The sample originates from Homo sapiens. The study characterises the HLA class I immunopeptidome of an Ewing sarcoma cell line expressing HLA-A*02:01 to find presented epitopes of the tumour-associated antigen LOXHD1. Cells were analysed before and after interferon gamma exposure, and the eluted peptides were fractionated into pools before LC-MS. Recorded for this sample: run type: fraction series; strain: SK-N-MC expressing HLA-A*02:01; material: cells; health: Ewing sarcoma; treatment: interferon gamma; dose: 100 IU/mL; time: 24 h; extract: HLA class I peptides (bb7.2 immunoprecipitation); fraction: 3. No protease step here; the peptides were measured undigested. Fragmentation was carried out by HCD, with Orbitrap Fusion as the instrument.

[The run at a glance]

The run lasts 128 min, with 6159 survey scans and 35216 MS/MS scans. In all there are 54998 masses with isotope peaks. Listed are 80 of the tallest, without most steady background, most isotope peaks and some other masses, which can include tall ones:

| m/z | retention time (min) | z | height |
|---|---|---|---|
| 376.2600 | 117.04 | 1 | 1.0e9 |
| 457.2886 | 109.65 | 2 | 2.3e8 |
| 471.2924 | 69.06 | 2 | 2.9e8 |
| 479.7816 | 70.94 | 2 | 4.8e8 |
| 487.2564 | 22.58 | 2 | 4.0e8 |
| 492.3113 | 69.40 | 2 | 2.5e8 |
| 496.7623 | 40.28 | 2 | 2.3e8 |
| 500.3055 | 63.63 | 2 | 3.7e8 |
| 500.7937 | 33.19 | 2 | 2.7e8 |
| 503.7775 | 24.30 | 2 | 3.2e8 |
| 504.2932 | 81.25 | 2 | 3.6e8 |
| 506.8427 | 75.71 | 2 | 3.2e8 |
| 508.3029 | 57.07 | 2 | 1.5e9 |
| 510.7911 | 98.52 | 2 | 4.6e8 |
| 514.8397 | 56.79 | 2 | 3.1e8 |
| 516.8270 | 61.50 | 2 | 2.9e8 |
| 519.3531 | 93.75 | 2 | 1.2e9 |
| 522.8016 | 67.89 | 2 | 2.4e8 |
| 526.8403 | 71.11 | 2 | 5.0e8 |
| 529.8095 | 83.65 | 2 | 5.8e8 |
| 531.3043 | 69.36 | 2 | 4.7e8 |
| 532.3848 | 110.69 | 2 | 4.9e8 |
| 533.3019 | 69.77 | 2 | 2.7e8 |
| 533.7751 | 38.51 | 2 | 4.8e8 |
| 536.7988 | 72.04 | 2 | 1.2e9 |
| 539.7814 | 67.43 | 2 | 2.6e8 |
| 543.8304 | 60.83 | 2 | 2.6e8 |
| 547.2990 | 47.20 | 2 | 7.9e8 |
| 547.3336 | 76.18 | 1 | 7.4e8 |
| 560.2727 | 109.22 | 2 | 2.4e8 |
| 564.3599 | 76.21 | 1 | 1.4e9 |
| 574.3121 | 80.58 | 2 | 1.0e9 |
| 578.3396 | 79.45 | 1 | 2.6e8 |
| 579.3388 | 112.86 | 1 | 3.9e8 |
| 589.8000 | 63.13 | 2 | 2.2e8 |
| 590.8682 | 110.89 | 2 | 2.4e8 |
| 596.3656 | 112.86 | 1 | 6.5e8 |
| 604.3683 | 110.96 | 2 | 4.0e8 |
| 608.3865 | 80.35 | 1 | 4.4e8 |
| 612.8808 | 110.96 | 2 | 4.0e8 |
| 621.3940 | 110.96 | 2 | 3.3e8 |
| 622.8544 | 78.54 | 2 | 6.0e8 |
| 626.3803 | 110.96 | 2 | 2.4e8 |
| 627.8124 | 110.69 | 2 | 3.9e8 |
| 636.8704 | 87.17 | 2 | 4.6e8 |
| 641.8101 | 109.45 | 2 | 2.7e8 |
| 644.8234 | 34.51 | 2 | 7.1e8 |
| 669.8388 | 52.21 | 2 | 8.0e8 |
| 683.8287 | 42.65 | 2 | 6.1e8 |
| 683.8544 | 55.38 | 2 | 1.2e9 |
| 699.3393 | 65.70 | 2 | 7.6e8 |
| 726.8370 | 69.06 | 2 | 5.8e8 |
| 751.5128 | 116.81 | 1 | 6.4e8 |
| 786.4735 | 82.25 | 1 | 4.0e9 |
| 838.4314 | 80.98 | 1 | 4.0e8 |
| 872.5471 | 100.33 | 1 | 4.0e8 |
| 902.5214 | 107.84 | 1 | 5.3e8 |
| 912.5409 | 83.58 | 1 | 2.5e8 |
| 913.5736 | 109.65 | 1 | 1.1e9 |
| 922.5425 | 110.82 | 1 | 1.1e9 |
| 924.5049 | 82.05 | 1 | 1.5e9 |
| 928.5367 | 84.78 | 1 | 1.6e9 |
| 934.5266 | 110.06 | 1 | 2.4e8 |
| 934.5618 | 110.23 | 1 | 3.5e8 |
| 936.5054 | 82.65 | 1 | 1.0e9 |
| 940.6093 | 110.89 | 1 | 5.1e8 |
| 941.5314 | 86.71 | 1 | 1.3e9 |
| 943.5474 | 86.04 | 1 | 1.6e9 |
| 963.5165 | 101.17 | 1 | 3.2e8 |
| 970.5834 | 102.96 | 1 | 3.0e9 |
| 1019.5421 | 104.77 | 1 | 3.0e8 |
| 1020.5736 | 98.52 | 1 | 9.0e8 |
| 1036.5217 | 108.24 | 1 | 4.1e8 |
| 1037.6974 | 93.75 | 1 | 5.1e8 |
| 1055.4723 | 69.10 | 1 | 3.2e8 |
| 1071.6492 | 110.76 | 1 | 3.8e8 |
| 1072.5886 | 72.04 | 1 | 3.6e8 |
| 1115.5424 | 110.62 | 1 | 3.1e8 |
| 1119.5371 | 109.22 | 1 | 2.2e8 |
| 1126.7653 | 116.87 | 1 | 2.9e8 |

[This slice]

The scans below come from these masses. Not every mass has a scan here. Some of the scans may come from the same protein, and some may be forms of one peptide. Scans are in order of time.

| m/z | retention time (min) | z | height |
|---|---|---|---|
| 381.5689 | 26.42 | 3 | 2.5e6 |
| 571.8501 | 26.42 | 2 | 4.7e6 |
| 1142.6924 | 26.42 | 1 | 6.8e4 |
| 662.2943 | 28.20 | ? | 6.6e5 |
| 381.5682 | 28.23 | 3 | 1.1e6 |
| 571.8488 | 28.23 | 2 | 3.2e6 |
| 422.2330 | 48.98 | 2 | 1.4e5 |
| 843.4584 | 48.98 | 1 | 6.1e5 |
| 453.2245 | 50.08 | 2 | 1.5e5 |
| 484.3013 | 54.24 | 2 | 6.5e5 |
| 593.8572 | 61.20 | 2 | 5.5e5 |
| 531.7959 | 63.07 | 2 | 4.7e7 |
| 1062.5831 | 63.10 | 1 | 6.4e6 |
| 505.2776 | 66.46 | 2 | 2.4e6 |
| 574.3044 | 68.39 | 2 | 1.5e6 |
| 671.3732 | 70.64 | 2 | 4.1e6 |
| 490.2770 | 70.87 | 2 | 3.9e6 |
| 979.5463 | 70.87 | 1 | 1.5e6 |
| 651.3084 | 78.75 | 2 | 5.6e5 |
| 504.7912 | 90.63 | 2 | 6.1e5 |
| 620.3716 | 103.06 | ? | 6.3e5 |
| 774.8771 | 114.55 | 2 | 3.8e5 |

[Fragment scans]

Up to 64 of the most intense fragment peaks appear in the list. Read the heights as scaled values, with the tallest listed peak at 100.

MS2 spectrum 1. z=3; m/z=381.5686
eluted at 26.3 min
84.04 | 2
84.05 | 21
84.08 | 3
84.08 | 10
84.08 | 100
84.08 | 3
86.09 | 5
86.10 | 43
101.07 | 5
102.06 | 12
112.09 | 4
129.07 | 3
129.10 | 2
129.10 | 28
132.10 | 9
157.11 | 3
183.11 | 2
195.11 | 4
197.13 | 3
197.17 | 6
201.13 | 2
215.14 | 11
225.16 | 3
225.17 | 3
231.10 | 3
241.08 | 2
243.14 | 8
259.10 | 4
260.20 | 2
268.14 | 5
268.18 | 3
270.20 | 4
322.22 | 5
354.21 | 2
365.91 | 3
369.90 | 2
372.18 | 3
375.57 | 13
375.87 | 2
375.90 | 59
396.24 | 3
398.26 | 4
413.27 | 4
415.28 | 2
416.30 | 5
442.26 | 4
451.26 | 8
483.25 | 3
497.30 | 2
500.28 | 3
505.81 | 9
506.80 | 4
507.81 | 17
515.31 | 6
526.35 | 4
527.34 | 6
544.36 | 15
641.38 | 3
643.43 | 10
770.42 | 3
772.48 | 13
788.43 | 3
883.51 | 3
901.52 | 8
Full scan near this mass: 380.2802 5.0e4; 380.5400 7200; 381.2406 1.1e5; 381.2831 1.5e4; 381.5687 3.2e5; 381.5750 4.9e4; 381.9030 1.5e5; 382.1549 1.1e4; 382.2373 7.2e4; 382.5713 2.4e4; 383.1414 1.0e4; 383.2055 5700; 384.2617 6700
Explained peaks: y1 at 132.10, y2 at 260.20, y3 at 416.30, y4 at 544.36, y5 at 643.43, y5²⁺ at 322.22, y6 at 772.48, y7 at 901.52, y7²⁺ at 451.26, y8²⁺ at 507.81, b4 at 500.28, b7 at 883.51, b7²⁺ at 442.26, y4-H2O at 526.35, y4-NH3 at 527.34, b2-NH3 at 225.16, b3-NH3 at 354.21, b4-NH3 at 483.25, b8-H2O²⁺ at 497.30, precursor-H2O³⁺ at 375.57, precursor-NH3³⁺ at 375.90, internal LE-CO at 215.14, internal EE-CO at 231.10, internal EE-H2O at 241.08, internal LE at 243.14, internal EE at 259.10, internal LEE at 372.18, internal QRK at 413.27, imm E-H2O at 84.05, imm K-NH3 at 84.08, imm L/I at 86.10, imm Q at 101.07, imm E at 102.06, imm R-NH3 at 112.09
Candidate sequences:
- KLEEVQRKL	0.99
Protein: Interferon-induced protein 44 (IFI44, Q8TCB0)

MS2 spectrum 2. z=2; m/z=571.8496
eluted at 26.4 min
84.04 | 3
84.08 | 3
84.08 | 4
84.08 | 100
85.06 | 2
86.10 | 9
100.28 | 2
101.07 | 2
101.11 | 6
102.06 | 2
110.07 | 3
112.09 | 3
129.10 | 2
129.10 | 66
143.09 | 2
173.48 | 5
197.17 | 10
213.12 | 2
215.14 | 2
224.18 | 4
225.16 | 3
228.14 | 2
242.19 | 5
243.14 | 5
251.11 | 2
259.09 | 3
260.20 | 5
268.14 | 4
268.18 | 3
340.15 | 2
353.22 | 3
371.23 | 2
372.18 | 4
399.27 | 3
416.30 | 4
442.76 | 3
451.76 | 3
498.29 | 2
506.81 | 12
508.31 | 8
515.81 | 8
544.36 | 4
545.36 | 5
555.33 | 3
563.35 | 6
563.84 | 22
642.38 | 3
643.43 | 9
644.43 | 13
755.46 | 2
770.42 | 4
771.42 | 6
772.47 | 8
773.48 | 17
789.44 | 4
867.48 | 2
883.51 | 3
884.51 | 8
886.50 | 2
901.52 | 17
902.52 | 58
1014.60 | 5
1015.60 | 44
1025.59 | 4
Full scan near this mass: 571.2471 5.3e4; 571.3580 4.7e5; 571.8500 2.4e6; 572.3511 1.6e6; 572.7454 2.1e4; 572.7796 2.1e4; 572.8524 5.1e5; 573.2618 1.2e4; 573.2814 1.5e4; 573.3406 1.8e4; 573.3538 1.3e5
The same neutral mass as scan 1, in a different charge state and at about the same time. Shared peaks include that scan's b7, y2, y3, y4, y5, y6 and y7.
Explained peaks: y2 at 260.20, y3 at 416.30, y4 at 544.36, y5 at 643.43, y6 at 772.47, y7 at 901.52, y8 at 1014.60, b2 at 242.19, b3 at 371.23, b7 at 883.51, y3-NH3 at 399.27, b2-H2O at 224.18, b2-NH3 at 225.16, b3-H2O at 353.22, a1 at 101.11, imm E-H2O at 84.04, imm K-NH3 at 84.08, imm L/I at 86.10, imm Q at 101.07, imm E at 102.06, imm R-NH3 at 112.09
Candidate sequences:
- KLEEVQRKL	0.99
Protein: Interferon-induced protein 44 (IFI44, Q8TCB0)

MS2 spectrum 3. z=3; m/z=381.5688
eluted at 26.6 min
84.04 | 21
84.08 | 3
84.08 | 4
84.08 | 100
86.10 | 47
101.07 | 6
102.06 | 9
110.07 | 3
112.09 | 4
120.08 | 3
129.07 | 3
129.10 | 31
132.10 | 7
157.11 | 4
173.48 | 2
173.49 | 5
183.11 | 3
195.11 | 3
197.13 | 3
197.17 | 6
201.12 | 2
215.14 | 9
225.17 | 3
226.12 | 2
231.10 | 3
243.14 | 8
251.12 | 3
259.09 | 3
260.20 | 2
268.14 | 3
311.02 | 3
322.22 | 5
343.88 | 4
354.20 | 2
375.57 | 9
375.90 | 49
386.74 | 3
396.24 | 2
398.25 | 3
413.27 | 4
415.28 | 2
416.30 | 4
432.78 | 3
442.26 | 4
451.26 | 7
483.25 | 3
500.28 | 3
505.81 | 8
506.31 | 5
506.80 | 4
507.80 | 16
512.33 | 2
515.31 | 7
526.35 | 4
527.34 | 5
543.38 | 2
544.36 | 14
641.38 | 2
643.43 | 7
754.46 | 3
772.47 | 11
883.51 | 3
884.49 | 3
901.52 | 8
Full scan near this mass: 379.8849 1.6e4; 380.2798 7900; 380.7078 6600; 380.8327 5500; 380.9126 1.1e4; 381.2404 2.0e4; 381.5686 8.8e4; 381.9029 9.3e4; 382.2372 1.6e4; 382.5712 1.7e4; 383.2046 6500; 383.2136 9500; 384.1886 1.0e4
The same neutral mass as scan 2, in a different charge state and at about the same time. The peaks in common include that scan's b7, y2, y3, y4, y5, y6 and y7.
Explained peaks: y1 at 132.10, y2 at 260.20, y3 at 416.30, y4 at 544.36, y5 at 643.43, y5²⁺ at 322.22, y6 at 772.47, y6²⁺ at 386.74, y7 at 901.52, y7²⁺ at 451.26, y8²⁺ at 507.80, b4 at 500.28, b7 at 883.51, b7²⁺ at 442.26, b8²⁺ at 506.31, y4-H2O at 526.35, y4-NH3 at 527.34, y6-H2O at 754.46, y7-NH3 at 884.49, b3-NH3 at 354.20, b4-NH3 at 483.25, precursor-H2O³⁺ at 375.57, precursor-NH3³⁺ at 375.90, internal LE-CO at 215.14, internal EE-CO at 231.10, internal LE at 243.14, internal EE at 259.09, internal QRK at 413.27, internal VQRK at 512.33, imm E-H2O at 84.04, imm K-NH3 at 84.08, imm L/I at 86.10, imm Q at 101.07, imm E at 102.06, imm R-NH3 at 112.09
Candidate sequences:
- KLEEVQRKL	0.99
Protein: Interferon-induced protein 44 (IFI44, Q8TCB0)

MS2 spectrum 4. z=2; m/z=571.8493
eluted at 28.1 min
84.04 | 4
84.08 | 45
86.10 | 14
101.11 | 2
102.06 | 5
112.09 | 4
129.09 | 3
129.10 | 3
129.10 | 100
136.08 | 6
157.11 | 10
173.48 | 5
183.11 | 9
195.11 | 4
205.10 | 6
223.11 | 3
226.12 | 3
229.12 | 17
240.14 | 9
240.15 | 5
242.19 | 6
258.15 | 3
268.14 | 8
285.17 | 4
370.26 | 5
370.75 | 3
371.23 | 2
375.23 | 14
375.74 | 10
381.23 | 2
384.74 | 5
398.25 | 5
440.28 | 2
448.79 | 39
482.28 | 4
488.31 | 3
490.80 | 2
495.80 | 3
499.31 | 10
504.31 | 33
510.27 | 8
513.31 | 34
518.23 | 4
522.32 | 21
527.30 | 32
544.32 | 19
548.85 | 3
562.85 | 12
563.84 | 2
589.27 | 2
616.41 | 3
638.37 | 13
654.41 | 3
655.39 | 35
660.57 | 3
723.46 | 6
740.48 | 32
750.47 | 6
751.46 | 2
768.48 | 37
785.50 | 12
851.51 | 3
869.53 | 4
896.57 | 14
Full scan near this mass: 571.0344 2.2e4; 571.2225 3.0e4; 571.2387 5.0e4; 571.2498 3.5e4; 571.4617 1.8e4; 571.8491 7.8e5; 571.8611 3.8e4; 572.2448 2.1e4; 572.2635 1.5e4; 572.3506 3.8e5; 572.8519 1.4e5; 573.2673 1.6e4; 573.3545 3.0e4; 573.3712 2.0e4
Explained peaks: y3 at 375.23, y4 at 488.31, y5 at 616.41, b2 at 285.17, b3 at 398.25, b4 at 527.30, b5 at 655.39, b6 at 768.48, b6²⁺ at 384.74, b7 at 896.57, b7²⁺ at 448.79, b8²⁺ at 513.31, y2-H2O at 229.12, b2-NH3 at 268.14, b3-NH3 at 381.23, b4-NH3 at 510.27, b5-NH3 at 638.37, b6-H2O at 750.47, b6-H2O²⁺ at 375.74, b7-NH3²⁺ at 440.28, b8-H2O²⁺ at 504.31, a3 at 370.26, a4 at 499.31, a6 at 740.48, precursor-H2O²⁺ at 562.85, internal EK-H2O at 240.14, internal KL at 242.19, internal EK at 258.15, internal LEK at 371.23, imm E-H2O at 84.04, imm K-NH3 at 84.08, imm L/I at 86.10, imm K at 101.11, imm E at 102.06, imm R-NH3 at 112.09
Candidate sequences:
- RQLEKLKEV	0.95
Protein: THAP domain-containing protein 1 (THAP1, Q9NVV9)

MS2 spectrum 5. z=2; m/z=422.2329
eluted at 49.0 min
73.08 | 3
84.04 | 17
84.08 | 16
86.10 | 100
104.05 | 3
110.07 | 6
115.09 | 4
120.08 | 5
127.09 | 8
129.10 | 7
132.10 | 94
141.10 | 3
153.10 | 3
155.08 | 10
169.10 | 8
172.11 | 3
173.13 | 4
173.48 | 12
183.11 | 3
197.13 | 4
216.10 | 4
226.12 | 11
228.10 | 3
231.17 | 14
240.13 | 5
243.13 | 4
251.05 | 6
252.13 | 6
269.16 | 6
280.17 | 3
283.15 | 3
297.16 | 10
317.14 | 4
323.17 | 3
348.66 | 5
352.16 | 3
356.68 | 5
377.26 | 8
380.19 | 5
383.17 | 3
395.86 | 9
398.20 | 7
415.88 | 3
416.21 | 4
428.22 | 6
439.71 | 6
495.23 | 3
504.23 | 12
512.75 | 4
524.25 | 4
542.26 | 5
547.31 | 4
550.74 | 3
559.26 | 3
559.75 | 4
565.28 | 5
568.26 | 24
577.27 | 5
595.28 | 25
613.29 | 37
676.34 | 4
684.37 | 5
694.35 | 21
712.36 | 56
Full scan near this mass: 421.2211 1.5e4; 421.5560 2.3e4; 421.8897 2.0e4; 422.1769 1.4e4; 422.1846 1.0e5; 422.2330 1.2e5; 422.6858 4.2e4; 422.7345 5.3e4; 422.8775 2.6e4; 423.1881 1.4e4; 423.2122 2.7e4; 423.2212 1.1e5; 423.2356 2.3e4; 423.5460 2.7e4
Explained peaks: y1 at 132.10, y2 at 231.17, y6 at 547.31, b2 at 155.08, b3 at 226.12, b4 at 297.16, b5 at 398.20, b7 at 542.26, b8 at 613.29, b9 at 712.36, b5-H2O at 380.19, b7-H2O at 524.25, b8-H2O at 595.28, b9-H2O at 694.35, a2 at 127.09, a4 at 269.16, a9 at 684.37, internal PA-CO at 141.10, internal PA at 169.10, internal SGA at 216.10, internal PAA at 240.13, internal ATSG at 317.14, imm L/I at 86.10
Candidate sequences:
- GPAATSGAVL	0.99
Protein: 26S proteasome non-ATPase regulatory subunit 8 (PSMD8, P48556)

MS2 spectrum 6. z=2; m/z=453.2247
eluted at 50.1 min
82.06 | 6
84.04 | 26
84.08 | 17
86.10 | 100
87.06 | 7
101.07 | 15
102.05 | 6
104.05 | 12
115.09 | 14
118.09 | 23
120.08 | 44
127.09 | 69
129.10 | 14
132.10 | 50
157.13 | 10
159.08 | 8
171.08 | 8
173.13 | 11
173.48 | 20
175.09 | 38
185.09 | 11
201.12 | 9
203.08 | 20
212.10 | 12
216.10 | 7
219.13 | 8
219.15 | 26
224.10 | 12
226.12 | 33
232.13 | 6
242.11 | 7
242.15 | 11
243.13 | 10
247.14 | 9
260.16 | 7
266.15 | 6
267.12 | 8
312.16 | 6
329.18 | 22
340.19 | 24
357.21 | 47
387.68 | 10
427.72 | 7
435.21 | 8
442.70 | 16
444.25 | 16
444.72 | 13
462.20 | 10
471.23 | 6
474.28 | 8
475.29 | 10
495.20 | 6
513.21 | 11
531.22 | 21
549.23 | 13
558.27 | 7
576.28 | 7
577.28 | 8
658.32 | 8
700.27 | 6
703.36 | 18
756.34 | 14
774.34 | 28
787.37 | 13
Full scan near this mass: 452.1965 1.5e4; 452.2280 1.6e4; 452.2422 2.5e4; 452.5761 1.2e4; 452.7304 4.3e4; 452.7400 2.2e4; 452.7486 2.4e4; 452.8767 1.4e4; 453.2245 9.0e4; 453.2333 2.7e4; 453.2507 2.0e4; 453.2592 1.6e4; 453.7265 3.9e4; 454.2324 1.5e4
Explained peaks: no assignments
Candidate sequences: not identified

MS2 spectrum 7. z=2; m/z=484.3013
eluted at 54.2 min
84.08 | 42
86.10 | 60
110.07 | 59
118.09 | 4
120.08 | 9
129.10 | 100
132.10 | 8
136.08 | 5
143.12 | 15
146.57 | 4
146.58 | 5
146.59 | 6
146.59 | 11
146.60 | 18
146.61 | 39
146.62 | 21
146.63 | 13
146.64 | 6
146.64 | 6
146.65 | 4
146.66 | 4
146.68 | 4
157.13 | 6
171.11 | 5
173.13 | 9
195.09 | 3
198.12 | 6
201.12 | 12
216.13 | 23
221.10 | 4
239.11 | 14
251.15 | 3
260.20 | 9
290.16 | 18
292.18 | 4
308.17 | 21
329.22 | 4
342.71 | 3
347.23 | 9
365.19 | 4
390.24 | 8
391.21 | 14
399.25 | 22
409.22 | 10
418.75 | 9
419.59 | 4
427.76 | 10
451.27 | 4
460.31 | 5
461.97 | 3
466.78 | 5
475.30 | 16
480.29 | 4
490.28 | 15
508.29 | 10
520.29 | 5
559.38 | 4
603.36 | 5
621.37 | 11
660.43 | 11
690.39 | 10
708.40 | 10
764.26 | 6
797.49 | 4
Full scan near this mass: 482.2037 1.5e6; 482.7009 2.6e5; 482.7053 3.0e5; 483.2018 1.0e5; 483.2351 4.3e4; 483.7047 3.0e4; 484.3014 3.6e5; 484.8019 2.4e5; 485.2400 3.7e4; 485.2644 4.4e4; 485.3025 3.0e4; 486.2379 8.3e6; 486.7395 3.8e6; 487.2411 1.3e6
Explained peaks: y1 at 132.10, y2 at 260.20, y3 at 347.23, y4 at 460.31, y5 at 559.38, y6 at 660.43, y7 at 797.49, y7²⁺ at 399.25, b2 at 171.11, b3 at 308.17, b4 at 409.22, b5 at 508.29, b6 at 621.37, b7 at 708.40, b8²⁺ at 418.75, y3-H2O at 329.22, y7-H2O²⁺ at 390.24, b3-H2O at 290.16, b4-H2O at 391.21, b5-H2O at 490.28, b6-H2O at 603.36, b7-H2O at 690.39, a2 at 143.12, a5 at 480.29, precursor-H2O²⁺ at 475.30, internal TV-CO at 173.13, internal SK-H2O at 198.12, internal TV at 201.12, internal SK at 216.13, internal HT-H2O at 221.10, internal HT at 239.11, internal LH at 251.15, internal LHTV at 451.27, imm K-NH3 at 84.08, imm L/I at 86.10, imm H at 110.07
Candidate sequences:
- GLHTVLSKL	0.99
Protein: Mid1-interacting protein 1 (MID1IP1, Q9NPA3)

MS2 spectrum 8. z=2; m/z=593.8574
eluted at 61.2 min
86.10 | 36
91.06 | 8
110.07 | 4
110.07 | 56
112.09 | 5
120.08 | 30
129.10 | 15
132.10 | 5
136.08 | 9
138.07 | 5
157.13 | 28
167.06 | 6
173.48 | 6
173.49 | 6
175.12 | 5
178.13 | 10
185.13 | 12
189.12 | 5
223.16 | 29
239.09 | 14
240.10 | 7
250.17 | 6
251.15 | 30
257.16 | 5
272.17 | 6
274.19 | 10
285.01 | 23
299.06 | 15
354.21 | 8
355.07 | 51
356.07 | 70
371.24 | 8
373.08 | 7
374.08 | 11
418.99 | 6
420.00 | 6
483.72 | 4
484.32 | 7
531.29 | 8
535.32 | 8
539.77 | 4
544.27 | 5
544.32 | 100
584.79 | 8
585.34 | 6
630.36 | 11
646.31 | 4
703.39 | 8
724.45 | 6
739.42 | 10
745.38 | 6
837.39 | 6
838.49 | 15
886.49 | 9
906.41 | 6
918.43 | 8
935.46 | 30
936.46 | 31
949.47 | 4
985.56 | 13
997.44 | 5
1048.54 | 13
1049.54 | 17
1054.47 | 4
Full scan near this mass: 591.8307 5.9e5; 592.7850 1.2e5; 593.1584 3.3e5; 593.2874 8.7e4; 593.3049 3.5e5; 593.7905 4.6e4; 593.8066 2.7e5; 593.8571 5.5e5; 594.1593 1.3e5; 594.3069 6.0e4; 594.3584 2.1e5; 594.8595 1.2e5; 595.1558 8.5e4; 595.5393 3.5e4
Explained peaks: no assignments
Candidate sequences: unassigned

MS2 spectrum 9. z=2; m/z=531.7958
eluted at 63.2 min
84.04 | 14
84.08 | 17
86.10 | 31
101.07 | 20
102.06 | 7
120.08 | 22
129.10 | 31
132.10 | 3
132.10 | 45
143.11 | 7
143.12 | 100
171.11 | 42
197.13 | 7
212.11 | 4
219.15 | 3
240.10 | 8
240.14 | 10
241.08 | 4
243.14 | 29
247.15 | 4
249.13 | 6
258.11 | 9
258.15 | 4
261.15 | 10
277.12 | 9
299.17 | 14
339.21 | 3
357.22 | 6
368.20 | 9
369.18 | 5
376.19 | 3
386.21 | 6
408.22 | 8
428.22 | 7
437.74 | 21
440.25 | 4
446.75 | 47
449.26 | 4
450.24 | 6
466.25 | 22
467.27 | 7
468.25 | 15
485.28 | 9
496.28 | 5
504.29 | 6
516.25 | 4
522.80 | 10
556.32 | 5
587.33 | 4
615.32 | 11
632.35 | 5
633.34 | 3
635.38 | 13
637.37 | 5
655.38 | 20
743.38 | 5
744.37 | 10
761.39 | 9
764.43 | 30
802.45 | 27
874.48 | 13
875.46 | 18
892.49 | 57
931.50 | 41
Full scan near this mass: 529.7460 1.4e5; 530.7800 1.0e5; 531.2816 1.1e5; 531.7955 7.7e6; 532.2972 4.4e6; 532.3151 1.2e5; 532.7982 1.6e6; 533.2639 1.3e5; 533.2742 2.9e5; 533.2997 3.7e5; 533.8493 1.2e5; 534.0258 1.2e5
Explained peaks: y1 at 132.10, y2 at 261.15, y3 at 408.22, y5 at 635.38, y6 at 764.43, y7 at 892.49, y7²⁺ at 446.75, y8²⁺ at 496.28, b2 at 171.11, b3 at 299.17, b4 at 428.22, b5 at 556.32, b6 at 655.38, b7 at 802.45, b8 at 931.50, b8²⁺ at 466.25, y2-H2O at 243.14, y7-H2O at 874.48, y7-NH3 at 875.46, y7-H2O²⁺ at 437.74, b6-H2O at 637.37, a2 at 143.12, precursor-H2O²⁺ at 522.80, internal VF-CO at 219.15, internal QE-H2O at 240.10, internal EK-H2O at 240.14, internal VF at 247.15, internal FE-CO at 249.13, internal QE at 258.11, internal EK at 258.15, internal FE at 277.12, internal EKV-H2O at 339.21, internal EKV at 357.22, internal QEK-H2O at 368.20, internal VFE at 376.19, internal QEK at 386.21, internal VQEK at 485.28, internal EKVF at 504.29, imm E-H2O at 84.04, imm K-NH3 at 84.08, imm L/I at 86.10, imm Q at 101.07, imm E at 102.06, imm F at 120.08
Candidate sequences:
- AVQEKVFEL	0.99
Protein: Proteasome activator complex subunit 1 (PSME1, Q06323)

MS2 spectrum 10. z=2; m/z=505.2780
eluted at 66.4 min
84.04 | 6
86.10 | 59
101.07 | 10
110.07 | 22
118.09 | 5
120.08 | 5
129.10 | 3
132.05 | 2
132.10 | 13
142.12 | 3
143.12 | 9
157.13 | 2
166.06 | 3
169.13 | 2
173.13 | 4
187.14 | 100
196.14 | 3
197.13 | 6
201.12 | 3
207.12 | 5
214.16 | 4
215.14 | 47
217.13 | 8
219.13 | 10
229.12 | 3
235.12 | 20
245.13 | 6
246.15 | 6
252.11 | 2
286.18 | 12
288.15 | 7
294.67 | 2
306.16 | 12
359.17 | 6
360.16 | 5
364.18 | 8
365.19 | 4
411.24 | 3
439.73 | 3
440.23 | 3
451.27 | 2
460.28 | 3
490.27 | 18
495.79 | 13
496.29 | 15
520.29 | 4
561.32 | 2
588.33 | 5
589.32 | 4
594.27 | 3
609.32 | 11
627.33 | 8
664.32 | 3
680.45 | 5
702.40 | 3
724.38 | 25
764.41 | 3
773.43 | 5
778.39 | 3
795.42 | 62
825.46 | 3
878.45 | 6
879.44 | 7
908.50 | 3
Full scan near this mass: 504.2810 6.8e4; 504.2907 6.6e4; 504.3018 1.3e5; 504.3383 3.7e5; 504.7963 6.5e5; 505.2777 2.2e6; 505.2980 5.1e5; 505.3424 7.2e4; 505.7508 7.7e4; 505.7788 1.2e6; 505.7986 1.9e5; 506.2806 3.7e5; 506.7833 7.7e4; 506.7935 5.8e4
Explained peaks: y1 at 132.10, y2 at 246.15, y4 at 490.27, y5 at 627.33, y6 at 724.38, y7 at 795.42, y8 at 908.50, b2 at 215.14, b3 at 286.18, b5 at 520.29, b7 at 764.41, b8 at 878.45, b8²⁺ at 439.73, y2-NH3 at 229.12, y7-NH3 at 778.39, b2-H2O at 197.13, a2 at 187.14, internal PH-CO at 207.12, internal PF-CO at 217.13, internal PH at 235.12, internal PF at 245.13, internal APH at 306.16, internal PFN at 359.17, imm L/I at 86.10, imm H at 110.07, imm F at 120.08
Candidate sequences:
- TLAPHPFNI	0.99
Protein: Cytochrome P450 2U1 (CYP2U1, Q7Z449)

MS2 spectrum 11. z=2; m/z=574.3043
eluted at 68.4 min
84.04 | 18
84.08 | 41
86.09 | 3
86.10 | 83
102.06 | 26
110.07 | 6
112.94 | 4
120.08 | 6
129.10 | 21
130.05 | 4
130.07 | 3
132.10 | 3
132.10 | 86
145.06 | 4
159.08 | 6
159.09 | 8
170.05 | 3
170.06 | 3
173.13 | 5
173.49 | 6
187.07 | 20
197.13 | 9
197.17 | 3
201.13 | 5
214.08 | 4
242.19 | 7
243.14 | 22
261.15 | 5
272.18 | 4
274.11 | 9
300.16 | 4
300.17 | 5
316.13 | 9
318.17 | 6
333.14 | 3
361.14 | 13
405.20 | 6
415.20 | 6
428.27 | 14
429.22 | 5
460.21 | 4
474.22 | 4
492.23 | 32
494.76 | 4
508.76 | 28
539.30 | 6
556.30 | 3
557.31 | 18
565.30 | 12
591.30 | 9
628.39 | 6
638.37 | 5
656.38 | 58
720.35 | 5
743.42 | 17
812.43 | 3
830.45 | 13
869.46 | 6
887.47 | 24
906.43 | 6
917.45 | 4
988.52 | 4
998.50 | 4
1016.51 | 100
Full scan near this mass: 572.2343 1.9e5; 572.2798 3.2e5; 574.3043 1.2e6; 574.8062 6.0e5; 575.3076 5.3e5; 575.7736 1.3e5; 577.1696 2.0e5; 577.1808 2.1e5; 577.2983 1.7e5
Explained peaks: y1 at 132.10, y2 at 261.15, y3 at 318.17, y4 at 405.20, y5 at 492.23, y6 at 591.30, y7 at 720.35, y8 at 906.43, b2 at 242.19, b3 at 428.27, b4 at 557.31, b5 at 656.38, b6 at 743.42, b7 at 830.45, b8 at 887.47, b9 at 1016.51, b9²⁺ at 508.76, y2-H2O at 243.14, y3-H2O at 300.16, y5-H2O at 474.22, b4-H2O at 539.30, b5-H2O at 638.37, b7-H2O at 812.43, b8-H2O at 869.46, b9-H2O at 998.50, a5 at 628.39, a9 at 988.52, precursor-H2O²⁺ at 565.30, internal SG at 145.06, internal GE-CO at 159.08, internal GE at 187.07, internal LW-CO at 272.18, internal SGE at 274.11, internal LW at 300.17, internal WE at 316.13, internal SSGE at 361.14, internal WEV at 415.20, internal LWE at 429.22, imm E-H2O at 84.04, imm K-NH3 at 84.08, imm L/I at 86.10, imm E at 102.06, imm W at 159.09
Candidate sequences:
- KLWEVSSGEL	0.99
Protein: WD repeat-containing protein 18 (WDR18, Q9BV38)

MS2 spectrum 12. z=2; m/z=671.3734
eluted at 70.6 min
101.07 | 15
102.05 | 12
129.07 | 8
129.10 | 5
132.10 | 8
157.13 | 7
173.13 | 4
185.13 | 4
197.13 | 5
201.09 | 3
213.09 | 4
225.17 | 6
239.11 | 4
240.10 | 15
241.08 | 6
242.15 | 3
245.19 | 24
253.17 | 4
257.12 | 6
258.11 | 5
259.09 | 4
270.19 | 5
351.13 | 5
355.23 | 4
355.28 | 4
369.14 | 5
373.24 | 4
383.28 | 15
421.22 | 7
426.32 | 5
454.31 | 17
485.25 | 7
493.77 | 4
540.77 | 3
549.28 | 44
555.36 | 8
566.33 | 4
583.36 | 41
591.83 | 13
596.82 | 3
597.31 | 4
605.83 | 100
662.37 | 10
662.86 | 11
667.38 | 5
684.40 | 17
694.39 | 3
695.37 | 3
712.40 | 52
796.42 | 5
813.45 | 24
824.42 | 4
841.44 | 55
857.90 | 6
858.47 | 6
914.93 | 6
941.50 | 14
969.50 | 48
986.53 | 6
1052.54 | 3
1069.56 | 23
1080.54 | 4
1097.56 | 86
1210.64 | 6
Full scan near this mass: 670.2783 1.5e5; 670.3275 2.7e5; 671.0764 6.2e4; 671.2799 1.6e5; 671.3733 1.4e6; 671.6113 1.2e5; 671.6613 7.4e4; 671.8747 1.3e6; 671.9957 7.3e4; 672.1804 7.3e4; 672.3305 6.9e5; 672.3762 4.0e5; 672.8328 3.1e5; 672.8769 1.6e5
Explained peaks: y1 at 132.10, y2 at 245.19, y3 at 373.24, b2 at 270.19, b3 at 383.28, b4 at 454.31, b5 at 583.36, b6 at 712.40, b7 at 841.44, b7²⁺ at 421.22, b8 at 969.50, b8²⁺ at 485.25, b9 at 1097.56, b9²⁺ at 549.28, b10 at 1210.64, b10²⁺ at 605.83, y3-H2O at 355.23, b2-NH3 at 253.17, b5-NH3 at 566.33, b6-H2O at 694.39, b6-NH3 at 695.37, b7-NH3 at 824.42, b9-NH3 at 1080.54, b9-NH3²⁺ at 540.77, b10-H2O²⁺ at 596.82, b10-NH3²⁺ at 597.31, a3 at 355.28, a4 at 426.32, a5 at 555.36, a6 at 684.40, a7 at 813.45, a8 at 941.50, a9 at 1069.56, precursor-H2O²⁺ at 662.37, precursor-NH3²⁺ at 662.86, internal LA-CO at 157.13, internal LA at 185.13, internal AE at 201.09, internal EQ-H2O at 240.10, internal EE-H2O at 241.08, internal QL at 242.15, internal QQ at 257.12, internal EQ at 258.11, internal EE at 259.09, imm Q at 101.07, imm E at 102.05
Candidate sequences:
- RLLAEEEQQLL	0.99
Protein: E3 ubiquitin-protein ligase TRIM11 (TRIM11, Q96F44)

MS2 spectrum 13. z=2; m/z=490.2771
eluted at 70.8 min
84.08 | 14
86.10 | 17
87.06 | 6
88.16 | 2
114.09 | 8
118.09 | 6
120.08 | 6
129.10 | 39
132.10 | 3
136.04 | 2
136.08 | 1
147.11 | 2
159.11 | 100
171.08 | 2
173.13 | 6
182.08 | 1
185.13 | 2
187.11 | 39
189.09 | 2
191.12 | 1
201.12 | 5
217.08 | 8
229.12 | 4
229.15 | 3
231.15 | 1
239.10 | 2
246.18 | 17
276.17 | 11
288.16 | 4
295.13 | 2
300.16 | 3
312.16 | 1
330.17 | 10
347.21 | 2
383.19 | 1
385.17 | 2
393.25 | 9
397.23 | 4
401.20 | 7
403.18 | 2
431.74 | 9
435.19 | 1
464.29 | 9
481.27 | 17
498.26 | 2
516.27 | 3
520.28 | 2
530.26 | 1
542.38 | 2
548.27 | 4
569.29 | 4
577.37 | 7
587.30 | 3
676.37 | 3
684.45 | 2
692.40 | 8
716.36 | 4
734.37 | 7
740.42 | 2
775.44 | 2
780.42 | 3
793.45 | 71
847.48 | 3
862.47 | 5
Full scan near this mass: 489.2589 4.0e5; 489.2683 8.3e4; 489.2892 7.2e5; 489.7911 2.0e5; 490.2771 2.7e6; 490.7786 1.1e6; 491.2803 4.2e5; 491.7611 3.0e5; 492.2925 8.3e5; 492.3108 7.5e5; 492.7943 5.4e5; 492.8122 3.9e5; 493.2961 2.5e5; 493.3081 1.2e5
Explained peaks: y1 at 118.09, y2 at 246.18, y3 at 393.25, y4 at 464.29, y5 at 577.37, y6 at 692.40, y7 at 793.45, y7²⁺ at 397.23, b2 at 187.11, b3 at 288.16, b4 at 403.18, b5 at 516.27, b6 at 587.30, b7 at 734.37, b8 at 862.47, b8²⁺ at 431.74, y2-NH3 at 229.15, y7-H2O at 775.44, b4-H2O at 385.17, b5-H2O at 498.26, b6-H2O at 569.29, b7-H2O at 716.36, a2 at 159.11, precursor-H2O²⁺ at 481.27, internal VT-CO at 173.13, internal LA at 185.13, internal TD-CO at 189.09, internal VT at 201.12, internal TD at 217.08, internal DL at 229.12, internal FK at 276.17, internal DLA at 300.16, internal TDL-H2O at 312.16, internal TDL at 330.17, internal AFK at 347.21, internal TDLA at 401.20, imm K-NH3 at 84.08, imm L/I at 86.10, imm F at 120.08
Candidate sequences:
- SVTDLAFKV	0.99
Protein: Histone deacetylase 7 (HDAC7, Q8WUI4)

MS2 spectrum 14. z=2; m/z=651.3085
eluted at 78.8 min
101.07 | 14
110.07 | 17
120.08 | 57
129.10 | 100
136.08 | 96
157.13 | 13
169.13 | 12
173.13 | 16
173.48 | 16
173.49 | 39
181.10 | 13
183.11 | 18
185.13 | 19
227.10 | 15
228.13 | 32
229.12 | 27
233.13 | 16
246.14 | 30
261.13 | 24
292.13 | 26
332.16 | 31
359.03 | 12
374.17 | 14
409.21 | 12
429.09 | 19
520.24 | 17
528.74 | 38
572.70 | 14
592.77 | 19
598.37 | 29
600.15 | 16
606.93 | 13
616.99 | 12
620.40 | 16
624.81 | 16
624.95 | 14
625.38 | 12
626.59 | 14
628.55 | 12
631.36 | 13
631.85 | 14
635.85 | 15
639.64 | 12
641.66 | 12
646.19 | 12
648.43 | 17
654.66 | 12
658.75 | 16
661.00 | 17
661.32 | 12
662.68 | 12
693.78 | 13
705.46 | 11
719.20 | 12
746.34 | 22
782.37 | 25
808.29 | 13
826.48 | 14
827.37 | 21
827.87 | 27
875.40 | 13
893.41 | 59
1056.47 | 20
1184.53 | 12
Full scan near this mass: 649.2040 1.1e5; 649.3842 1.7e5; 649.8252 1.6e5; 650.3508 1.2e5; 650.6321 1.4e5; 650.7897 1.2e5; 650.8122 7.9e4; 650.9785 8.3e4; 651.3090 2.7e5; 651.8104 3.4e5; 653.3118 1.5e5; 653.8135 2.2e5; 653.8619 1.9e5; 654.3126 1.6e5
Explained peaks: y2 at 246.14, y3 at 409.21, y6 at 782.37, b2 at 261.13, b3 at 332.16, b5 at 520.24, b7 at 746.34, b8 at 893.41, b9 at 1056.47, b10 at 1184.53, y2-H2O at 228.13, y2-NH3 at 229.12, b8-H2O at 875.40, a2 at 233.13, internal PEF at 374.17, imm Q at 101.07, imm F at 120.08, imm Y at 136.08
Candidate sequences:
- M(ox)LASTPEFYQV	0.99
Protein: Actin-related protein 3 (ACTR3, P61158)

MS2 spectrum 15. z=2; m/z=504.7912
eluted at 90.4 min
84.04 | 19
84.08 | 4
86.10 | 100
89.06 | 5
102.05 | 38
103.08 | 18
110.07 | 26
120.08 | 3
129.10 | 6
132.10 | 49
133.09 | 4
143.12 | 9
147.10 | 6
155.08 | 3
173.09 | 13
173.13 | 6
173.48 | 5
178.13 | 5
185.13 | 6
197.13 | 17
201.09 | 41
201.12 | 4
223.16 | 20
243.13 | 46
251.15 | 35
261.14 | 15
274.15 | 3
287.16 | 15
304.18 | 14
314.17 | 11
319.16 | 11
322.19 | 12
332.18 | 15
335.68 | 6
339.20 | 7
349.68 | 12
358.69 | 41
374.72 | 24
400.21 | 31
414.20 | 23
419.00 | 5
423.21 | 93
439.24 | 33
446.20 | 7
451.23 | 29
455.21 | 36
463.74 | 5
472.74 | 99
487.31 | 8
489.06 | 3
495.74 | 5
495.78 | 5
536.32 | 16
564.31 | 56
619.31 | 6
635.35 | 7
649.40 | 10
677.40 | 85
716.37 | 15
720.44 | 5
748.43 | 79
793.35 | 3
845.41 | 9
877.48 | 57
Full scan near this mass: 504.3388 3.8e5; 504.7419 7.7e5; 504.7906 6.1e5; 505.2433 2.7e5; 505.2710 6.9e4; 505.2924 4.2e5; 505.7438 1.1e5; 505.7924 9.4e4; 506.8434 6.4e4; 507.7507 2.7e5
Explained peaks: y1 at 132.10, y2 at 261.14, y3 at 332.18, b2 at 251.15, b3 at 322.19, b4 at 451.23, b5 at 564.31, b6 at 677.40, b6²⁺ at 339.20, b7 at 748.43, b7²⁺ at 374.72, b8 at 877.48, b8²⁺ at 439.24, y2-H2O at 243.13, y3-H2O at 314.17, b3-H2O at 304.18, a2 at 223.16, a5 at 536.32, a6 at 649.40, a7 at 720.44, precursor-H2O²⁺ at 495.78, internal AE-CO at 173.09, internal LA at 185.13, internal AE at 201.09, imm E-H2O at 84.04, imm L/I at 86.10, imm E at 102.05, imm H at 110.07
Candidate sequences:
- HLAELIAEL	0.99
Protein: E3 ubiquitin-protein ligase TRIM11 (TRIM11, Q96F44)

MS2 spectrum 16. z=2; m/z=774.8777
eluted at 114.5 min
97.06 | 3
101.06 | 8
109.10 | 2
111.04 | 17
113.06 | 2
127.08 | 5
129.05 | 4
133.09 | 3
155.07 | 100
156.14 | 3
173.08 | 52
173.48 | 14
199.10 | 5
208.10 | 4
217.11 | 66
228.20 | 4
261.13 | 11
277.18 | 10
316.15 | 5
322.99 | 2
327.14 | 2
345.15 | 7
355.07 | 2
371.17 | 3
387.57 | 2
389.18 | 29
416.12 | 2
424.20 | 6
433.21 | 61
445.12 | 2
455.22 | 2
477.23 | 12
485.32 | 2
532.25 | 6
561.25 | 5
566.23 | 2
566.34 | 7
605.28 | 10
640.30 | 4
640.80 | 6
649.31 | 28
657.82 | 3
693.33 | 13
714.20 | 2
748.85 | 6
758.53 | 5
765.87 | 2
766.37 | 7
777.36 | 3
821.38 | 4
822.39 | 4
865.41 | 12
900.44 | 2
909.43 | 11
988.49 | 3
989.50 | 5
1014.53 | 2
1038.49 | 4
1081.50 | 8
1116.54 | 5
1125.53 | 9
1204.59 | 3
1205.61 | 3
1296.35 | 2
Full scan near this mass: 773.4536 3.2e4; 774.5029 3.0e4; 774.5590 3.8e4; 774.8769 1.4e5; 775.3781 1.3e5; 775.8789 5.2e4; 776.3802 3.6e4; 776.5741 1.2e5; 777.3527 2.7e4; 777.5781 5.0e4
Explained peaks: no assignments
Candidate sequences: not identified

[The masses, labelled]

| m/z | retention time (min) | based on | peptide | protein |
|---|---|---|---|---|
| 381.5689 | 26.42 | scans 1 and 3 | KLEEVQRKL | IFI44 |
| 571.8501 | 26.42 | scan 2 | KLEEVQRKL | IFI44 |
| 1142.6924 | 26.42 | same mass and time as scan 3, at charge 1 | KLEEVQRKL | IFI44 |
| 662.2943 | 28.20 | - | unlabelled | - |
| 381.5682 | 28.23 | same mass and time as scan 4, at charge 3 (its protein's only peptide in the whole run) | RQLEKLKEV | THAP1 (rests on one peptide) |
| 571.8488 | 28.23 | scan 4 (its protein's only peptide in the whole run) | RQLEKLKEV | THAP1 (rests on one peptide) |
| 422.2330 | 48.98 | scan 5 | GPAATSGAVL | PSMD8 |
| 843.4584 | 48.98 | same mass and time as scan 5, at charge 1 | GPAATSGAVL | PSMD8 |
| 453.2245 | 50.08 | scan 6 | unlabelled | - |
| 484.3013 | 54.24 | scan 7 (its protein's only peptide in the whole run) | GLHTVLSKL | MID1IP1 (rests on one peptide) |
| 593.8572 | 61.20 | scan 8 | unlabelled | - |
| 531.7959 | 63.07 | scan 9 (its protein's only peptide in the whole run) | AVQEKVFEL | PSME1 (rests on one peptide) |
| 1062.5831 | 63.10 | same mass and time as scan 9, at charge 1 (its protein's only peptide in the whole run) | AVQEKVFEL | PSME1 (rests on one peptide) |
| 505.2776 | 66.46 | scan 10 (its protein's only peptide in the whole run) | TLAPHPFNI | CYP2U1 (rests on one peptide) |
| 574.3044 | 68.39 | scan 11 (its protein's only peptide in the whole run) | KLWEVSSGEL | WDR18 (rests on one peptide) |
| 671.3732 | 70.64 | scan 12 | RLLAEEEQQLL | TRIM11 |
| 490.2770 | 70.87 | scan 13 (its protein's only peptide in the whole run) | SVTDLAFKV | HDAC7 (rests on one peptide) |
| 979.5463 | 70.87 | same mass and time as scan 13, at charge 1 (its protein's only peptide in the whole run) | SVTDLAFKV | HDAC7 (rests on one peptide) |
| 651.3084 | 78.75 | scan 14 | M(ox)LASTPEFYQV | ACTR3 |
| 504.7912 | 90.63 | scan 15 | HLAELIAEL | TRIM11 |
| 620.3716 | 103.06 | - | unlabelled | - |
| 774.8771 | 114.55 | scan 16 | unlabelled | - |

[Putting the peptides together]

- Scans 12 and 15: 2 peptides of E3 ubiquitin-protein ligase TRIM11 (TRIM11, Q96F44). These scans cover residues 187-197 and 224-232 of its 468 residues.